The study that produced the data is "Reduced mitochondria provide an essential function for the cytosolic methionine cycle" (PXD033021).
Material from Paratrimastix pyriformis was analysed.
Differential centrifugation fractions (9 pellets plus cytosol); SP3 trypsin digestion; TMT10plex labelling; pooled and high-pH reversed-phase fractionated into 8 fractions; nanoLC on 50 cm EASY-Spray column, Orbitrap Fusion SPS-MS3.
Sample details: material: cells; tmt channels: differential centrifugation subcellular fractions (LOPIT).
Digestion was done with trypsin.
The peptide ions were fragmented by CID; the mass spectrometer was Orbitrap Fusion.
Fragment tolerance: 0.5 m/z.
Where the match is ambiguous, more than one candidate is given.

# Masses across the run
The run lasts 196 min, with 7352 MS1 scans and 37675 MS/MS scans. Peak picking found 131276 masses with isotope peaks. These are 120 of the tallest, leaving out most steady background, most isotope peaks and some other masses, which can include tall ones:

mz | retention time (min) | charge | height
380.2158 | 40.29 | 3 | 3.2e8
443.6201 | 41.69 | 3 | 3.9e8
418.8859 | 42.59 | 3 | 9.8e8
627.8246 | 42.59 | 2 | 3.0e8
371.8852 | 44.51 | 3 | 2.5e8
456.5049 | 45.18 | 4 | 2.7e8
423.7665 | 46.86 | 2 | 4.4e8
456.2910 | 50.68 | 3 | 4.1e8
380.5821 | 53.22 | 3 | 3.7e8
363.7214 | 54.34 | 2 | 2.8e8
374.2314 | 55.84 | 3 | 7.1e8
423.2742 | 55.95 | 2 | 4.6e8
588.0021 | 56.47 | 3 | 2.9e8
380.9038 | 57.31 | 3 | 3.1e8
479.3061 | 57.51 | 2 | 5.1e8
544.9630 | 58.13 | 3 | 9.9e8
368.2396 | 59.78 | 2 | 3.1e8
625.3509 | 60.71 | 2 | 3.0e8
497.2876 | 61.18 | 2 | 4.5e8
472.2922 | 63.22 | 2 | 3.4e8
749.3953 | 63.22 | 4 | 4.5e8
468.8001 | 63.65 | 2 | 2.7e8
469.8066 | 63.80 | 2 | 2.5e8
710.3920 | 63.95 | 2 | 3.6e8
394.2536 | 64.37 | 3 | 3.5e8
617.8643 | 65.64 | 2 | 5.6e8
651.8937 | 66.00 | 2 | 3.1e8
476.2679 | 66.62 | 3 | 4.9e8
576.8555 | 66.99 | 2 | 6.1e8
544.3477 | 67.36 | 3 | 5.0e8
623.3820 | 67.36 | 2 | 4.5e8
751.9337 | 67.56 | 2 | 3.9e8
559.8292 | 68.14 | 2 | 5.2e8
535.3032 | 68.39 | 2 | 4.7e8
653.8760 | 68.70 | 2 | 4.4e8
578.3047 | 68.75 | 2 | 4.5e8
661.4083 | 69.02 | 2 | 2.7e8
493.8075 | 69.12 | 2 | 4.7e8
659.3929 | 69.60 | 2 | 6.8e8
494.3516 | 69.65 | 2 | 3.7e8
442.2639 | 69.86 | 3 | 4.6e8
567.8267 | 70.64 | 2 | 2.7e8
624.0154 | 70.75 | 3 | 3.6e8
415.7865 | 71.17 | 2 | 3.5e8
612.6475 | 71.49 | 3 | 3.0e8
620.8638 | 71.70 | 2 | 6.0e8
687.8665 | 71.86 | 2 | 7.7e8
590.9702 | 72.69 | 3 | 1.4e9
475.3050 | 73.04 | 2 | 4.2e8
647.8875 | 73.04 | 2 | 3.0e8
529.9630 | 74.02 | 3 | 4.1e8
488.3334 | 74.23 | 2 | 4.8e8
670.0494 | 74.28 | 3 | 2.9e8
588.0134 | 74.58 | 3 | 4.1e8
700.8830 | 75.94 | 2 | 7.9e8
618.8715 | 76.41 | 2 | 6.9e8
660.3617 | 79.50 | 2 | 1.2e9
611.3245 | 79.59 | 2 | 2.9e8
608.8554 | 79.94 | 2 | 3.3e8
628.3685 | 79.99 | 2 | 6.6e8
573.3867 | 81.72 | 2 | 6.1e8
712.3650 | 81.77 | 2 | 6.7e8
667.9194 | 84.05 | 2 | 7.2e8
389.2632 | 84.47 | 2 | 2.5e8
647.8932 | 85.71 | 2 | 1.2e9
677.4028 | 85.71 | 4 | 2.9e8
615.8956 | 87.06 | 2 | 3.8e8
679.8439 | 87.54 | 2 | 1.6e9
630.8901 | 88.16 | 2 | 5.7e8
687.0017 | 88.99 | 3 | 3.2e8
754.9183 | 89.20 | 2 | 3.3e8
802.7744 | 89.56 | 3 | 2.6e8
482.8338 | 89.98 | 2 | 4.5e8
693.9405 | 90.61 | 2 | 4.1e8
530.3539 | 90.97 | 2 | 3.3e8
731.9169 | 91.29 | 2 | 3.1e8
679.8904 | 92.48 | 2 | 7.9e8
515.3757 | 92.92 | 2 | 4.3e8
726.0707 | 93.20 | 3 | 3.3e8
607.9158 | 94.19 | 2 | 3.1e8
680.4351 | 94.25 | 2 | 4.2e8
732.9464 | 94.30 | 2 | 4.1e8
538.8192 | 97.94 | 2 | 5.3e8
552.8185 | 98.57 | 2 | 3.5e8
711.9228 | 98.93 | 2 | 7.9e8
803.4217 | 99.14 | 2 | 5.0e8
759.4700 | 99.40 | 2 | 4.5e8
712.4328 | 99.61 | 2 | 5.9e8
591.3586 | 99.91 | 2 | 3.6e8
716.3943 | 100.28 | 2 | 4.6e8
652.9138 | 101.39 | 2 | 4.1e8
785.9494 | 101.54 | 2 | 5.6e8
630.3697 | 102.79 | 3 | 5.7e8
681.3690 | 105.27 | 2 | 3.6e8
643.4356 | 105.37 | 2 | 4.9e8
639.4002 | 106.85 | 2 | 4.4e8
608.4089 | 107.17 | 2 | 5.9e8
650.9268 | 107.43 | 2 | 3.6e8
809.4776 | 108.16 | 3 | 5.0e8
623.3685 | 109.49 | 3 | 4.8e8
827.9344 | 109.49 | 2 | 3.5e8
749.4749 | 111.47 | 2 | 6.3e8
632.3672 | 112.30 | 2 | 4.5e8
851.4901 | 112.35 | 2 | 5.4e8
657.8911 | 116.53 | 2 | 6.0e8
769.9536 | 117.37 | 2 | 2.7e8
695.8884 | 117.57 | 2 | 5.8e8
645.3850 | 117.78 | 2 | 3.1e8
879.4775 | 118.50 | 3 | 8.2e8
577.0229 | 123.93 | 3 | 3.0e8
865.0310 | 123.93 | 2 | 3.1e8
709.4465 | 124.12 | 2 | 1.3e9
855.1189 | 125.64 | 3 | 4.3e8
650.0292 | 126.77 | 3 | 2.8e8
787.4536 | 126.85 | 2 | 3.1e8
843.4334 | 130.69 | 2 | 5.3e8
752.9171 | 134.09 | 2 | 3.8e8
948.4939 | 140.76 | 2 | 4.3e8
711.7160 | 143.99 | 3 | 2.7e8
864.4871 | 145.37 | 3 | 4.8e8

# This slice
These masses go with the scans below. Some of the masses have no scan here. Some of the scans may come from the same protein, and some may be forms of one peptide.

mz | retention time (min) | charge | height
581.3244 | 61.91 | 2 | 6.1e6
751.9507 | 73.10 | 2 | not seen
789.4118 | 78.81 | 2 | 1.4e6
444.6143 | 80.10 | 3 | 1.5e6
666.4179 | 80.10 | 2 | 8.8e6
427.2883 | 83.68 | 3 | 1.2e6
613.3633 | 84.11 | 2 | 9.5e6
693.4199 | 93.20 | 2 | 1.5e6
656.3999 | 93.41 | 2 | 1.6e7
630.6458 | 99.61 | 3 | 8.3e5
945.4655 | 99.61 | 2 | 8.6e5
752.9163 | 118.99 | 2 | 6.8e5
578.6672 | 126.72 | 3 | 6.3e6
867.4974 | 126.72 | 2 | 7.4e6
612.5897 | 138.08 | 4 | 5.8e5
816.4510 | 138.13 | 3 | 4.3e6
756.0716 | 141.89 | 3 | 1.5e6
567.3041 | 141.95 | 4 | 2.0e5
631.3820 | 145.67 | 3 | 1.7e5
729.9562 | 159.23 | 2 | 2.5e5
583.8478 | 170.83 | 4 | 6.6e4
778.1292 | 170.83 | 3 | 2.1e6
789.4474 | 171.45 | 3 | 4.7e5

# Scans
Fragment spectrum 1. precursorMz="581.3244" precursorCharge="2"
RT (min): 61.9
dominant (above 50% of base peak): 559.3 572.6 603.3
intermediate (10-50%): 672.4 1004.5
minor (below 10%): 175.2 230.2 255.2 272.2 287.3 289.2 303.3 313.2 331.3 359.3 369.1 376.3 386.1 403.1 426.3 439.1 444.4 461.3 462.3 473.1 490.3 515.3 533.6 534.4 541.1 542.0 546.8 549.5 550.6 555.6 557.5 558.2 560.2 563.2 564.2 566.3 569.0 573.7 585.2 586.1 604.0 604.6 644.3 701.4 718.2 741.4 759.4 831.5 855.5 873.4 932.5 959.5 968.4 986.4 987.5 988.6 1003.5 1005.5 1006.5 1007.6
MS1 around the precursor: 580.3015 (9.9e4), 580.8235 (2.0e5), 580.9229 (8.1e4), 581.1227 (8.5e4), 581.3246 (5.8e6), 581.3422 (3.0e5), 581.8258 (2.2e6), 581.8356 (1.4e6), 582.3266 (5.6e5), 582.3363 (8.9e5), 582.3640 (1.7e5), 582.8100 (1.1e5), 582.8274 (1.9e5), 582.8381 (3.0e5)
Match: (tmt)-TLDLSNNR
Certainty: confident, 99%
Marked peaks:
mz,ion
175.2,y1
490.3,y4
603.3,y5
718.2,y6
831.5,y7
331.3,b1
444.4,b2
559.3,b3
672.4,b4
759.4,b5
873.4,b6
987.5,b7
303.3,a1
572.6,precursor-H2O++
560.2,b3 iso1
988.6,b7 iso1

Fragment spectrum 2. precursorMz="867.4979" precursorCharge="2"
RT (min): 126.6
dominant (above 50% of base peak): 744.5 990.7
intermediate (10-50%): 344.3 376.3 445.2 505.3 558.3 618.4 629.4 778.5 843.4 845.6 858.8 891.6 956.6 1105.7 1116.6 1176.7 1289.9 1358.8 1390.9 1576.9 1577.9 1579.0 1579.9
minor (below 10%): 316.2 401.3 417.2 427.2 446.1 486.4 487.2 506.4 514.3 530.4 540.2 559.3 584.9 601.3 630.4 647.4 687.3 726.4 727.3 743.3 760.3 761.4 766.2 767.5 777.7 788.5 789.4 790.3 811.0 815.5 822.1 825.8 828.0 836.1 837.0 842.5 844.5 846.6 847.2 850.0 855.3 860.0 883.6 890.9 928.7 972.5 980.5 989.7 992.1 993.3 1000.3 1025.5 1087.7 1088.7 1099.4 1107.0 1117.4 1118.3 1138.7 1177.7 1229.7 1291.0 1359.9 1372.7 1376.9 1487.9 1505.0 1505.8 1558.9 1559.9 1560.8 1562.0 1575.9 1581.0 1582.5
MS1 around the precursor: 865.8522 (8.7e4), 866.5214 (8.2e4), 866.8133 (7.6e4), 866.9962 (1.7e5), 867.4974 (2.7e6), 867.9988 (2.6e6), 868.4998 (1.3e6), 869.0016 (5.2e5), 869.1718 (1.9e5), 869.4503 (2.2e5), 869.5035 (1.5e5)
Match: (tmt)-NTLADVLC(cam)LEK(tmt)
Certainty: confident, 99%
Marked peaks:
mz,ion
376.3,y1
505.3,y2
618.4,y3
778.5,y4
891.6,y5
990.7,y6
1105.7,y7
1176.7,y8
1289.9,y9
1390.9,y10
344.3,b1
445.2,b2
558.3,b3
629.4,b4
744.5,b5
843.4,b6
956.6,b7
1116.6,b8
1229.7,b9
1358.8,b10
761.4,y4-NH3
1087.7,y7-H2O
540.2,b3-H2O
726.4,b5-H2O
727.3,b5-NH3
316.2,a1
417.2,a2
530.4,a3
815.5,a6
858.8,precursor-H2O++
446.1,b2 iso1
506.4,y2 iso1
559.3,b3 iso1
630.4,b4 iso1
844.5,b6 iso1
1177.7,y8 iso1
1291.0,y9 iso1
1359.9,b10 iso1

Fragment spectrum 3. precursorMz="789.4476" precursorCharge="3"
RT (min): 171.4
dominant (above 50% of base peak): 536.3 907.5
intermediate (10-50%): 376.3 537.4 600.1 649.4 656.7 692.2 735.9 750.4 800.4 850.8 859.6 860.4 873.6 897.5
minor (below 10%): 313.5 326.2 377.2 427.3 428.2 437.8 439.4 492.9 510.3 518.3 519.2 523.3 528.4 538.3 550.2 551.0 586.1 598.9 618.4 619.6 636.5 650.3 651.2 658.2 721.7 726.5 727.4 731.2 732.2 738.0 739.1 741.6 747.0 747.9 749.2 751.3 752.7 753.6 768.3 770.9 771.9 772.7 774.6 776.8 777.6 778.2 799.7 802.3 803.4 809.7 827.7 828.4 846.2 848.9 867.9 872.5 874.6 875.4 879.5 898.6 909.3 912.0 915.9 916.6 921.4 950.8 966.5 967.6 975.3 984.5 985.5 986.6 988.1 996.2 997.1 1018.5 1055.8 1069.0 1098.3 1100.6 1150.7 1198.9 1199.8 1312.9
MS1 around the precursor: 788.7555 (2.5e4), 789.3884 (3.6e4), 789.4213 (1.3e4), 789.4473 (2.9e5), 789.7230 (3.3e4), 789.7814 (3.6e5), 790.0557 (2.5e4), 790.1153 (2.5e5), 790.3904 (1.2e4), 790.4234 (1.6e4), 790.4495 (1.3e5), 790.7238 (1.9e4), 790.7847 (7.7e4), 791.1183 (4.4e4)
Match: (tmt)-GSLMLAAPEVIASFTLC(cam)K(tmt)
Certainty: confident, 99%
Marked peaks:
mz,ion
376.3,y1
536.3,y2
649.4,y3
750.4,y4
897.5,y5
984.5,y6
618.4,b4
873.6,b7
600.1,b10++
656.7,b11++
692.2,b12++
735.9,b13++
859.6,b15++
879.5,y5-H2O
966.5,y6-H2O
850.8,b15-H2O++
907.5,b16-H2O++
800.4,b14-H2O++ or b14-NH3++
377.2,y1 iso1
537.4,y2 iso1
650.3,y3 iso1
751.3,y4 iso1
874.6,b7 iso1
898.6,y5 iso1

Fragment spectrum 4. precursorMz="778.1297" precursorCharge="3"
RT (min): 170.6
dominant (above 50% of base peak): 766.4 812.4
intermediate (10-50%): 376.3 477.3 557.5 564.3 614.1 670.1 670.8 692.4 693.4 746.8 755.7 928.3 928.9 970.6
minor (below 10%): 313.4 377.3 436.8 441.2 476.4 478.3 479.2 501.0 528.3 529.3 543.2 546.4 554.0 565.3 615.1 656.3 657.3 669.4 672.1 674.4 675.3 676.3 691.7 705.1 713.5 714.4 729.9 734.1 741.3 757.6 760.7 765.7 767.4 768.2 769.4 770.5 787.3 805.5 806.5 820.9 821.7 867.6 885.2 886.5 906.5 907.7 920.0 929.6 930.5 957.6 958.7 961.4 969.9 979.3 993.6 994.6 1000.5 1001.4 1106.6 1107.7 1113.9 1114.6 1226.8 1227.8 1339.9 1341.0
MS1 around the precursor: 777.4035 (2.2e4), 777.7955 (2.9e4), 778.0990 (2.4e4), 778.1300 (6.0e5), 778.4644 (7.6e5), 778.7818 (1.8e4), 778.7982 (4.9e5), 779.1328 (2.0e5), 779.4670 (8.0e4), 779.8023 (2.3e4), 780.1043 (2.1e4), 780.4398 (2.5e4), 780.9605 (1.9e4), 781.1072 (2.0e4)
Match: (tmt)-AQLQAMQIIISTLQSTK(tmt)
Certainty: confident, 99%
Marked peaks:
mz,ion
376.3,y1
477.3,y2
564.3,y3
692.4,y4
805.5,y5
906.5,y6
993.6,y7
1106.6,y8
557.5,b8++
614.1,b9++
670.8,b10++
820.9,b13++
885.2,b14++
928.9,b15++
674.4,y4-H2O
755.7,b12-H2O++
377.3,y1 iso1
478.3,y2 iso1
565.3,y3 iso1
693.4,y4 iso1
806.5,y5 iso1
907.7,y6 iso1
994.6,y7 iso1

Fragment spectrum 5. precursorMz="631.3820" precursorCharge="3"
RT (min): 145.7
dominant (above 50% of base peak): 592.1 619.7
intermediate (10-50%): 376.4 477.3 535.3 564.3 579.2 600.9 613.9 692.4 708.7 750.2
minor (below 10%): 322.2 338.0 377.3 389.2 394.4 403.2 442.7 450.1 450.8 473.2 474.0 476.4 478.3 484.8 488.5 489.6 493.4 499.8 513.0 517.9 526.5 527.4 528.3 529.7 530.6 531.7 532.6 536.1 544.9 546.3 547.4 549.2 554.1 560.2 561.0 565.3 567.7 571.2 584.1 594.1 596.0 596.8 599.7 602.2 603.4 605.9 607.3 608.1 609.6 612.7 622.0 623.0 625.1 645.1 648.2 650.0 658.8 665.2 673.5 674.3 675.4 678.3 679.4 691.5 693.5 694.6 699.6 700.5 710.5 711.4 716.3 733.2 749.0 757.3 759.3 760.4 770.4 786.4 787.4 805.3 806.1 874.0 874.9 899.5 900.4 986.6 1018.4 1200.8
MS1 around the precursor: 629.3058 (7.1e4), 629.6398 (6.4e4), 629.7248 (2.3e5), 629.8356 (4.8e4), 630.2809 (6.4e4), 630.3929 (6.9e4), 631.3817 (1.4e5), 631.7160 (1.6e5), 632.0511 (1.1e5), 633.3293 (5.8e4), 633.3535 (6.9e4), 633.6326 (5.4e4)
Relative to scan 4, the neutral mass is about 440.24 Da lighter. The peaks in common include that scan's y1, y2, y3, y4 and y5. Shifted by that mass, divided by the ion's charge: that scan's b13++ to 600.9 (b9++ here), b15++ to 708.7 (b11++ here).
Match: (tmt)-AMQIIISTLQSTK(tmt)
Certainty: confident, 99%
Marked peaks:
mz,ion
376.4,y1
477.3,y2
564.3,y3
692.4,y4
805.3,y5
560.2,b3
786.4,b5
899.5,b6
600.9,b9++
708.7,b11++
759.3,b12++
546.3,y3-H2O
535.3,b8-H2O++
592.1,b9-H2O++
699.6,b11-H2O++
750.2,b12-H2O++
377.3,y1 iso1
478.3,y2 iso1
565.3,y3 iso1
693.5,y4 iso1
787.4,b5 iso1

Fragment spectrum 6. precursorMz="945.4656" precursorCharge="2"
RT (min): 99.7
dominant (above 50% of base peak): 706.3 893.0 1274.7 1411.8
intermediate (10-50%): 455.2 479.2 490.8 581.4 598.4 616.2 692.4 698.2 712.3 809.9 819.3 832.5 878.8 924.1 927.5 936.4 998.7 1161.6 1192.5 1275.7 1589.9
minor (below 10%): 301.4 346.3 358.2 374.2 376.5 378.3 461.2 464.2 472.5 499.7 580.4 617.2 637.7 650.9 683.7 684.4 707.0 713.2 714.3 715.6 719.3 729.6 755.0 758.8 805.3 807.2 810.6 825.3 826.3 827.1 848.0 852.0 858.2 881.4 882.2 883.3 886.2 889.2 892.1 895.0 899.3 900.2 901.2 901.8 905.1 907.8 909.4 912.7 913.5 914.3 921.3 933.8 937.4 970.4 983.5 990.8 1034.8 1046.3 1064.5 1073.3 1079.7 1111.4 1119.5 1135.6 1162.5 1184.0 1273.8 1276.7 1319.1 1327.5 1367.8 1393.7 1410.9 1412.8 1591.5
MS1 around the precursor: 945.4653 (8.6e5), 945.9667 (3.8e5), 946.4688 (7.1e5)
Match: (tmt)-APANDGATAYLHPEFS
Certainty: confident, 99%
Marked peaks:
mz,ion
479.2,y4
616.2,y5
1064.5,y9
1135.6,y10
1192.5,y11
1589.9,y15
301.4,b1
698.2,b5
826.3,b7
927.5,b8
998.7,b9
1161.6,b10
1274.7,b11
1411.8,b12
706.3,b12++
755.0,b13++
893.0,b15++
461.2,y4-H2O
598.4,y5-H2O
1393.7,b12-H2O
936.4,precursor-H2O++
617.2,y5 iso1
1162.5,b10 iso1
1275.7,b11 iso1
1412.8,b12 iso1

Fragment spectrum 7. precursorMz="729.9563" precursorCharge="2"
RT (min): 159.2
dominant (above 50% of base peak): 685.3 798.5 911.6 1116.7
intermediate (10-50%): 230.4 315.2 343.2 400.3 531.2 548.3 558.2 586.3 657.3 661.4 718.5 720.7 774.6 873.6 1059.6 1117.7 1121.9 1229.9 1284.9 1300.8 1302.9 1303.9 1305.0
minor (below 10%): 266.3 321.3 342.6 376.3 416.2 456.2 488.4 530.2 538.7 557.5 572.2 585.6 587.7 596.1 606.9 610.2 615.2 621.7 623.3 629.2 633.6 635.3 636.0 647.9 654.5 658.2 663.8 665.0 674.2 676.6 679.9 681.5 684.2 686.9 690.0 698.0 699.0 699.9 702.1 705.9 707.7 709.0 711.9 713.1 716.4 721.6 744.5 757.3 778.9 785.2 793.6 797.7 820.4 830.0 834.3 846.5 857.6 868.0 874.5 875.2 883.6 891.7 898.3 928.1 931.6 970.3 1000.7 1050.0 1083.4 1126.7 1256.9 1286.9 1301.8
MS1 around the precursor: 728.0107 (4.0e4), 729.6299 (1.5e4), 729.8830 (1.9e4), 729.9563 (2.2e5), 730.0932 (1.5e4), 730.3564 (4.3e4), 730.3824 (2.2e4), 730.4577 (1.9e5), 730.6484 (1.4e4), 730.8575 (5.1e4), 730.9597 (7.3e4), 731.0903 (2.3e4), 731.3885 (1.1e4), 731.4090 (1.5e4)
Match: (tmt)-LGWVLLPLYR
Certainty: confident, 99%
Marked peaks:
mz,ion
548.3,y4
661.4,y5
774.6,y6
873.6,y7
1059.6,y8
1116.7,y9
343.2,b1
400.3,b2
586.3,b3
685.3,b4
798.5,b5
911.6,b6
1121.9,b8
1284.9,b9
321.3,y2-NH3
531.2,y4-NH3
315.2,a1
558.2,a3
657.3,a4
720.7,precursor-H2O++
874.5,y7 iso1
1117.7,y9 iso1

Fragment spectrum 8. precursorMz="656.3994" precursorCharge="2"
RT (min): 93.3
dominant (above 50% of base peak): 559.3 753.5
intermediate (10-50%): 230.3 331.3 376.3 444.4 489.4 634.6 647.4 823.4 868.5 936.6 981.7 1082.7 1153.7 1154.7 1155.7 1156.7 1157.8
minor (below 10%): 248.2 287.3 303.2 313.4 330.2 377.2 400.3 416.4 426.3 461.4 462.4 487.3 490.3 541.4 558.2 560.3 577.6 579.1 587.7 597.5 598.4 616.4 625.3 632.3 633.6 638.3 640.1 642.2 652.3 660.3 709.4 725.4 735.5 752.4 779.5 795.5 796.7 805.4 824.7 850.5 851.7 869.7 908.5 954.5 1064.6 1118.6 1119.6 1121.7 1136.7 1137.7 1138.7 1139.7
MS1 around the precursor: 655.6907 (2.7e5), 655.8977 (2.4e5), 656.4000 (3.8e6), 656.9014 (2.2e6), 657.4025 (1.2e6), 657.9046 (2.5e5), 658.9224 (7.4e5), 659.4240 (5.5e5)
Match: (tmt)-TLDTYLK(tmt)
Certainty: confident, 99%
Marked peaks:
mz,ion
376.3,y1
489.4,y2
753.5,y4
868.5,y5
981.7,y6
331.3,b1
444.4,b2
559.3,b3
823.4,b5
936.6,b6
634.6,y3-H2O
850.5,y5-H2O
541.4,b3-H2O
805.4,b5-H2O
303.2,a1
416.4,a2
632.3,a4
795.5,a5
908.5,a6
647.4,precursor-H2O++
377.2,y1 iso1
490.3,y2 iso1
560.3,b3 iso1
851.7,y5-H2O iso1

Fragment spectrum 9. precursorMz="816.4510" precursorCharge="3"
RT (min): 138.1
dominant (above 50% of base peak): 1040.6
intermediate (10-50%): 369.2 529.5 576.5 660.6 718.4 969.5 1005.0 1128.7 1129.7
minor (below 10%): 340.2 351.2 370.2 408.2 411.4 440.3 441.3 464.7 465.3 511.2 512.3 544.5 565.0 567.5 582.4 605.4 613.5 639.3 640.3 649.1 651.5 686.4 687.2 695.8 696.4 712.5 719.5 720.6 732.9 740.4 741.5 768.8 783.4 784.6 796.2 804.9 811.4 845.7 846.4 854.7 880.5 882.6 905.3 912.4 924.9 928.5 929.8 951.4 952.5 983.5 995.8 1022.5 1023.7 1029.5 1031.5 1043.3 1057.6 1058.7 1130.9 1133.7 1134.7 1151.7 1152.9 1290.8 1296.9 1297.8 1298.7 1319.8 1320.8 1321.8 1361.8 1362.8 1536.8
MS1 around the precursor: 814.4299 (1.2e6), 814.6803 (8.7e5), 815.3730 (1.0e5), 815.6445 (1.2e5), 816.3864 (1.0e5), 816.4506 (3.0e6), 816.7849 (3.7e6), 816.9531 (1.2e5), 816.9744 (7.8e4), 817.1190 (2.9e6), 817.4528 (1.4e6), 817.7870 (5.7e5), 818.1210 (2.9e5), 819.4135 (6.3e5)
Match: (tmt)-MIMLPLEAPAPAATATGAAAPPR
Certainty: confident, 99%
Marked peaks:
mz,ion
369.2,y3
440.3,y4
511.2,y5
582.4,y6
639.3,y7
740.4,y8
912.4,y10
1151.7,y13
576.5,y13++
1319.8,y15
660.6,y15++
605.4,b3
718.4,b4
1057.6,b7
529.5,b7++
1128.7,b8
565.0,b8++
1296.9,b10
905.3,b16++
1005.0,b19++
567.5,y13-H2O++
651.5,y15-H2O++
845.7,b15-H2O++
924.9,b17-H2O++
370.2,y3 iso1
441.3,y4 iso1
640.3,y7 iso1
719.5,b4 iso1
741.5,y8 iso1
1058.7,b7 iso1
1129.7,b8 iso1
1297.8,b10 iso1
1320.8,y15 iso1

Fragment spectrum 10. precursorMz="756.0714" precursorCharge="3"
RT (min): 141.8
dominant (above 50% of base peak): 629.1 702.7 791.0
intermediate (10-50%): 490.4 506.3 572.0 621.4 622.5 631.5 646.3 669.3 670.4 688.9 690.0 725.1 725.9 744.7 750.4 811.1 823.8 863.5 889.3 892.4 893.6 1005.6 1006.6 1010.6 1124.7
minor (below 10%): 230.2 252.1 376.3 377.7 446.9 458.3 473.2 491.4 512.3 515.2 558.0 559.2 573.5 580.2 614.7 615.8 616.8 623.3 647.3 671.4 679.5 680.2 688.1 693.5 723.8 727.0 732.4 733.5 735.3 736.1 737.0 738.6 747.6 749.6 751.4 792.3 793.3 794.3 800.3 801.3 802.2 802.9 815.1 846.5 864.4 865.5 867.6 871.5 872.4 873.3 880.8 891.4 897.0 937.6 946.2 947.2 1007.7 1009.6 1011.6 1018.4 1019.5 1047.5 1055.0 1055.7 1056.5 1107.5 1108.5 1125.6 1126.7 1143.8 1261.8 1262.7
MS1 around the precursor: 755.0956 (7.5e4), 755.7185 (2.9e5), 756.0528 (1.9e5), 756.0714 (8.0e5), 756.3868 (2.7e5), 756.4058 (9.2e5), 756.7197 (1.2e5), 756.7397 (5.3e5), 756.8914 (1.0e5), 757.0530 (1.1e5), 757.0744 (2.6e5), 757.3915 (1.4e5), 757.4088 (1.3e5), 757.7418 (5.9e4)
Match: (tmt)-DSVDFVLHNFIEMNK(tmt)
Certainty: confident, 99%
Marked peaks:
mz,ion
376.3,y1
490.4,y2
621.4,y3
750.4,y4
863.5,y5
1010.6,y6
1124.7,y7
631.5,y8++
688.1,y9++
811.1,y11++
646.3,b4
793.3,b5
892.4,b6
1005.6,b7
572.0,b8++
629.1,b9++
702.7,b10++
823.8,b12++
889.3,b13++
946.2,b14++
732.4,y4-H2O
491.4,y2 iso1
622.5,y3 iso1
647.3,b4 iso1
751.4,y4 iso1
794.3,b5 iso1
864.4,y5 iso1
893.6,b6 iso1
1006.6,b7 iso1
1011.6,y6 iso1
1125.6,y7 iso1

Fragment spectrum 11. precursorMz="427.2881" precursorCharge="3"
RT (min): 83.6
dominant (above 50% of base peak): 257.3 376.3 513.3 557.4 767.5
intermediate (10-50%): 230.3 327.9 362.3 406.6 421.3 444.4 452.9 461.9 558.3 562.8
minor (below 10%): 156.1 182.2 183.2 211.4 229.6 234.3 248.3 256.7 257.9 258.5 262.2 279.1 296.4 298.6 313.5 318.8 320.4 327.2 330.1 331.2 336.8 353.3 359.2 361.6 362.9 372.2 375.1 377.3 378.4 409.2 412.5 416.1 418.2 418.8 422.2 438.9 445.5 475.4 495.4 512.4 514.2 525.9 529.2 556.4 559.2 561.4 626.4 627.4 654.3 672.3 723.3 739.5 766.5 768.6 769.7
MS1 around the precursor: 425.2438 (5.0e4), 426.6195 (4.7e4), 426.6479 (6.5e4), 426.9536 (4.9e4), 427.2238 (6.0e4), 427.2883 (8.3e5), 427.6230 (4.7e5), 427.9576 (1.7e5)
Match: (tmt)-LLTPIHK(tmt)
Certainty: fairly confident, 95%
Marked peaks:
mz,ion
376.3,y1
513.3,y2
257.3,y2++
626.4,y3
723.3,y4
362.3,y4++
557.4,b3
327.9,b4++
767.5,b5
452.9,b6++
318.8,b4-H2O++
421.3,precursor-H2O+++
377.3,y1 iso1
514.2,y2 iso1
558.3,b3 iso1
627.4,y3 iso1
768.6,b5 iso1

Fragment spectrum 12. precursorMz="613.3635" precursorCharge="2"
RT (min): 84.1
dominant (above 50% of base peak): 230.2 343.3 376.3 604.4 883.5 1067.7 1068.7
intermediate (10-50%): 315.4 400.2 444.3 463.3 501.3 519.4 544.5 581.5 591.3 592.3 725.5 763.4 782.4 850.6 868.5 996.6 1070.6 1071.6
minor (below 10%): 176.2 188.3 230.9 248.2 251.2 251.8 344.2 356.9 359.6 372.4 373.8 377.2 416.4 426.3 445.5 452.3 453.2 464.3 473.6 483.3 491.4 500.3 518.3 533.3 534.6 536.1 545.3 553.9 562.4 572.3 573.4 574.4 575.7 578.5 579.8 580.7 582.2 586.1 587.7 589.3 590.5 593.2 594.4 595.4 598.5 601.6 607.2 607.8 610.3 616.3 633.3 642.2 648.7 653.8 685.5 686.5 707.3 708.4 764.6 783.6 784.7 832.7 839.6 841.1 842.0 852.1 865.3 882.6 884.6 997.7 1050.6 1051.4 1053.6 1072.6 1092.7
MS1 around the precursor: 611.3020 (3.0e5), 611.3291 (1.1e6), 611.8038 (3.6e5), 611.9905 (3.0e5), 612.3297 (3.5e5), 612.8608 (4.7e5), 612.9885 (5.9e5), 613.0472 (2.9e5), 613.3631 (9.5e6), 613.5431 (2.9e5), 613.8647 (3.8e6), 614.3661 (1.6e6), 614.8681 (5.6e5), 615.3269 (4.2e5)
Match: (tmt)-LTGDFSK(tmt)
Certainty: confident, 99%
Marked peaks:
mz,ion
376.3,y1
463.3,y2
610.3,y3
725.5,y4
782.4,y5
883.5,y6
343.3,b1
444.3,b2
501.3,b3
616.3,b4
763.4,b5
850.6,b6
426.3,b2-H2O
483.3,b3-H2O
315.4,a1
416.4,a2
604.4,precursor-H2O++
377.2,y1 iso1
445.5,b2 iso1
464.3,y2 iso1
764.6,b5 iso1
783.6,y5 iso1
884.6,y6 iso1

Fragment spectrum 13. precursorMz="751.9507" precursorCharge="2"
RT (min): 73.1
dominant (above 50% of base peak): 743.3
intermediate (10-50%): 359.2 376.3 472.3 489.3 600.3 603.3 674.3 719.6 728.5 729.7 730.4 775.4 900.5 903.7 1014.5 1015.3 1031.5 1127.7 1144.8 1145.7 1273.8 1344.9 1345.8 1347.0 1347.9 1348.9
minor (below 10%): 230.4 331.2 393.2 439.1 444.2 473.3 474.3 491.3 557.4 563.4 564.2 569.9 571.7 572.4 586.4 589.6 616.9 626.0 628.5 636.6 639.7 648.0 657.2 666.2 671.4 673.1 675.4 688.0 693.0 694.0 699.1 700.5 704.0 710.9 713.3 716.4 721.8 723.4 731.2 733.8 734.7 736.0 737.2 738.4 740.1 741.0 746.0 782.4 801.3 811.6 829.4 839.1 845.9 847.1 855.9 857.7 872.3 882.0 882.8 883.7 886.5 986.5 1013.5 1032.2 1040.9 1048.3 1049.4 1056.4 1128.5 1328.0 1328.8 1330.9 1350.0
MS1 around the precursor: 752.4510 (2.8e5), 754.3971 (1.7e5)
Match: (tmt)-ELQQTANLK(tmt)
Certainty: confident, 99%
Marked peaks:
mz,ion
376.3,y1
489.3,y2
603.3,y3
674.3,y4
775.4,y5
903.7,y6
1031.5,y7
1144.8,y8
359.2,b1
472.3,b2
600.3,b3
728.5,b4
829.4,b5
900.5,b6
1014.5,b7
1127.7,b8
586.4,y3-NH3
886.5,y6-NH3
1013.5,y7-H2O
331.2,a1
444.2,a2
572.4,a3
743.3,precursor-H2O++
675.4,y4 iso1
1015.3,b7 iso1
1128.5,b8 iso1
1145.7,y8 iso1

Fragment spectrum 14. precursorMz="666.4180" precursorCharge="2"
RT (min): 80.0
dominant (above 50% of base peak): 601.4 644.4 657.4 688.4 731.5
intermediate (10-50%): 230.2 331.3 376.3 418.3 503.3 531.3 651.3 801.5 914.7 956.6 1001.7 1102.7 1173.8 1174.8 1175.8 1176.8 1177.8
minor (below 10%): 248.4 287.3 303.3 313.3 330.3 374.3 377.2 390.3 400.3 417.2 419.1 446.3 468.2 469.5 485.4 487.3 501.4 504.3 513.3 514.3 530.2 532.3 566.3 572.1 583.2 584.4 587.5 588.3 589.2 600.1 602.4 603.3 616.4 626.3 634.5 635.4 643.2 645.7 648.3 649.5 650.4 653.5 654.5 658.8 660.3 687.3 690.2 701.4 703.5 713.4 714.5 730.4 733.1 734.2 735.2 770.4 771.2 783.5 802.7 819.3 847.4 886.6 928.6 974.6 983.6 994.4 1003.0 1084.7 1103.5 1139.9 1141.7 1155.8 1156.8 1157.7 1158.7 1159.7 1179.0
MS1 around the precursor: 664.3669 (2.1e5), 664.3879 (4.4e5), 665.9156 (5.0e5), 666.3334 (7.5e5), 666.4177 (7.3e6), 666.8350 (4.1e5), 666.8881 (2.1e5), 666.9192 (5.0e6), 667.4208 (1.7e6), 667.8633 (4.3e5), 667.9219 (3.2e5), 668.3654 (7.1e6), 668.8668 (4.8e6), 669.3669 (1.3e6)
Match: (tmt)-TSLLSPQK(tmt)
Certainty: confident, 99%
Marked peaks:
mz,ion
376.3,y1
601.4,y3
688.4,y4
801.5,y5
914.7,y6
1001.7,y7
501.4,y7++
331.3,b1
418.3,b2
531.3,b3
644.4,b4
731.5,b5
956.6,b7
400.3,b2-H2O
513.3,b3-H2O
713.4,b5-H2O
303.3,a1
390.3,a2
503.3,a3
616.4,a4
703.5,a5
928.6,a7
657.4,precursor-H2O++
377.2,y1 iso1
419.1,b2 iso1
514.3,b3-H2O iso1
532.3,b3 iso1
602.4,y3 iso1
714.5,b5-H2O iso1

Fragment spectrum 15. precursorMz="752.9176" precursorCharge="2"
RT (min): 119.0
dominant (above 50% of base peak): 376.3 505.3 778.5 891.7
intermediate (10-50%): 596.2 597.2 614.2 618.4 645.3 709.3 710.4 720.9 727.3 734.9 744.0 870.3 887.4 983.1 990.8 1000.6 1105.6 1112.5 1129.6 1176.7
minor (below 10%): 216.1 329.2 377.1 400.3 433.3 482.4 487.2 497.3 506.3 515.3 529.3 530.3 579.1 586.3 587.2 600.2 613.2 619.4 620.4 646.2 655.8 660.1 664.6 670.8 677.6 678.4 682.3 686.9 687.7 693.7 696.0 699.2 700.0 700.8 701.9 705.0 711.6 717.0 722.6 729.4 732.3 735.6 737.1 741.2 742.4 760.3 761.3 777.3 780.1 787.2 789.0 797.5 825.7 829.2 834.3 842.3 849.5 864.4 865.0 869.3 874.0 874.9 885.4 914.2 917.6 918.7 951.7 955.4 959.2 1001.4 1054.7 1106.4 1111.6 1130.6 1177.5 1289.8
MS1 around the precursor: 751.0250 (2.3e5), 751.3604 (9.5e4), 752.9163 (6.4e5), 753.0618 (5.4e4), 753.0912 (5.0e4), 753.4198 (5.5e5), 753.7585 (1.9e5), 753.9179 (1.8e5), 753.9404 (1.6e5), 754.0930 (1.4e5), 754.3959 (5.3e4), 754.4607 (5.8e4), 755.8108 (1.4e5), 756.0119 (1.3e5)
Relative to scan 2, this peptide measures about 229.16 Da lighter. Recurring here: scan 2's y2, y3, y4, y5, y6, y7, y8 and y9. Shifted by that mass: scan 2's b2 to 216.1, b3 to 329.2, b4 to 400.3, b5 to 515.3, b6 to 614.2.
Match: NTLADVLC(cam)LEK(tmt)
Certainty: confident, 99%
Marked peaks:
mz,ion
376.3,y1
505.3,y2
618.4,y3
778.5,y4
891.7,y5
990.8,y6
1105.6,y7
1176.7,y8
1289.8,y9
645.3,y9++
216.1,b2
329.2,b3
400.3,b4
515.3,b5
614.2,b6
727.3,b7
887.4,b8
1000.6,b9
1129.6,b10
497.3,b5-H2O
709.3,b7-H2O
710.4,b7-NH3
870.3,b8-NH3
1111.6,b10-H2O
1112.5,b10-NH3
586.3,a6
744.0,precursor-H2O++
377.1,y1 iso1
506.3,y2 iso1
619.4,y3 iso1
1001.4,b9 iso1
1130.6,b10 iso1
1177.5,y8 iso1

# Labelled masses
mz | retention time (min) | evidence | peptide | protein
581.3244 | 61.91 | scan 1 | (tmt)-TLDLSNNR | Leucine Rich Repeat protein (A0ABQ8U987)
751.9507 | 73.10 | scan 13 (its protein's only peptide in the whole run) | (tmt)-ELQQTANLK(tmt) | Coiled-coil flagellar protein (A0ABQ8UIR1) (rests on one peptide)
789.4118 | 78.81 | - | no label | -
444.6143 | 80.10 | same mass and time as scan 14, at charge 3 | (tmt)-TSLLSPQK(tmt) | Vacuolar protein sorting-associated protein 35 (A0ABQ8U1U7)
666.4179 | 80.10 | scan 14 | (tmt)-TSLLSPQK(tmt) | Vacuolar protein sorting-associated protein 35 (A0ABQ8U1U7)
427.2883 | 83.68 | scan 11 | (tmt)-LLTPIHK(tmt) | Vacuolar protein sorting-associated protein 35 (A0ABQ8U1U7)
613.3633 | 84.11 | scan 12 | (tmt)-LTGDFSK(tmt) | Leucine Rich Repeat protein (A0ABQ8U987)
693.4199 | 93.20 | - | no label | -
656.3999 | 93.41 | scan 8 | (tmt)-TLDTYLK(tmt) | Vacuolar protein sorting-associated protein 35 (A0ABQ8U1U7)
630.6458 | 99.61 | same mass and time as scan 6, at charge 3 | (tmt)-APANDGATAYLHPEFS | Leucine Rich Repeat protein (A0ABQ8U987)
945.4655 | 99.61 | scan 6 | (tmt)-APANDGATAYLHPEFS | Leucine Rich Repeat protein (A0ABQ8U987)
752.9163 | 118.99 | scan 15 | NTLADVLC(cam)LEK(tmt) | Vacuolar protein sorting-associated protein 35 (A0ABQ8U1U7)
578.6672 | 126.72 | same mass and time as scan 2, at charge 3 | (tmt)-NTLADVLC(cam)LEK(tmt) | Vacuolar protein sorting-associated protein 35 (A0ABQ8U1U7)
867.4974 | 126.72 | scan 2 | (tmt)-NTLADVLC(cam)LEK(tmt) | Vacuolar protein sorting-associated protein 35 (A0ABQ8U1U7)
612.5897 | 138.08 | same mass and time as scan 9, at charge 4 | (tmt)-MIMLPLEAPAPAATATGAAAPPR | Vacuolar protein sorting-associated protein 35 (A0ABQ8U1U7)
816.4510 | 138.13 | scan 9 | (tmt)-MIMLPLEAPAPAATATGAAAPPR | Vacuolar protein sorting-associated protein 35 (A0ABQ8U1U7)
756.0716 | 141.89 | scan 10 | (tmt)-DSVDFVLHNFIEMNK(tmt) | Vacuolar protein sorting-associated protein 35 (A0ABQ8U1U7)
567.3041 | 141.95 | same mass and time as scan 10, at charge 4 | (tmt)-DSVDFVLHNFIEMNK(tmt) | Vacuolar protein sorting-associated protein 35 (A0ABQ8U1U7)
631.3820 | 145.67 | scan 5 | (tmt)-AMQIIISTLQSTK(tmt) | Vacuolar protein sorting-associated protein 35 (A0ABQ8U1U7)
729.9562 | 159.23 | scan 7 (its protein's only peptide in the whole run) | (tmt)-LGWVLLPLYR | Aminotransferase class V-fold PLP-dependent enzyme (A0ABQ8UNI3) (rests on one peptide)
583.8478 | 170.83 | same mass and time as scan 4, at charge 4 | (tmt)-AQLQAMQIIISTLQSTK(tmt) | Vacuolar protein sorting-associated protein 35 (A0ABQ8U1U7)
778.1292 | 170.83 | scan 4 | (tmt)-AQLQAMQIIISTLQSTK(tmt) | Vacuolar protein sorting-associated protein 35 (A0ABQ8U1U7)
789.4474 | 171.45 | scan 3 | (tmt)-GSLMLAAPEVIASFTLC(cam)K(tmt) | dihydropyrimidinase (A0ABQ8UQ69)

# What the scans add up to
- Scans 1, 6 and 12: 3 peptides of Leucine Rich Repeat protein (PAPYR_10877, A0ABQ8U987). These scans cover residues 92-106 and 356-371 of its 371 residues.
- Scans 2, 4, 5, 8, 9, 10, 11, 14 and 15: 8 peptides of Vacuolar protein sorting-associated protein 35 (PAPYR_12477, A0ABQ8U1U7). These scans cover residues 69-76, 190-204, 290-296, 412-445, 452-458 and 654-670 of its 834 residues.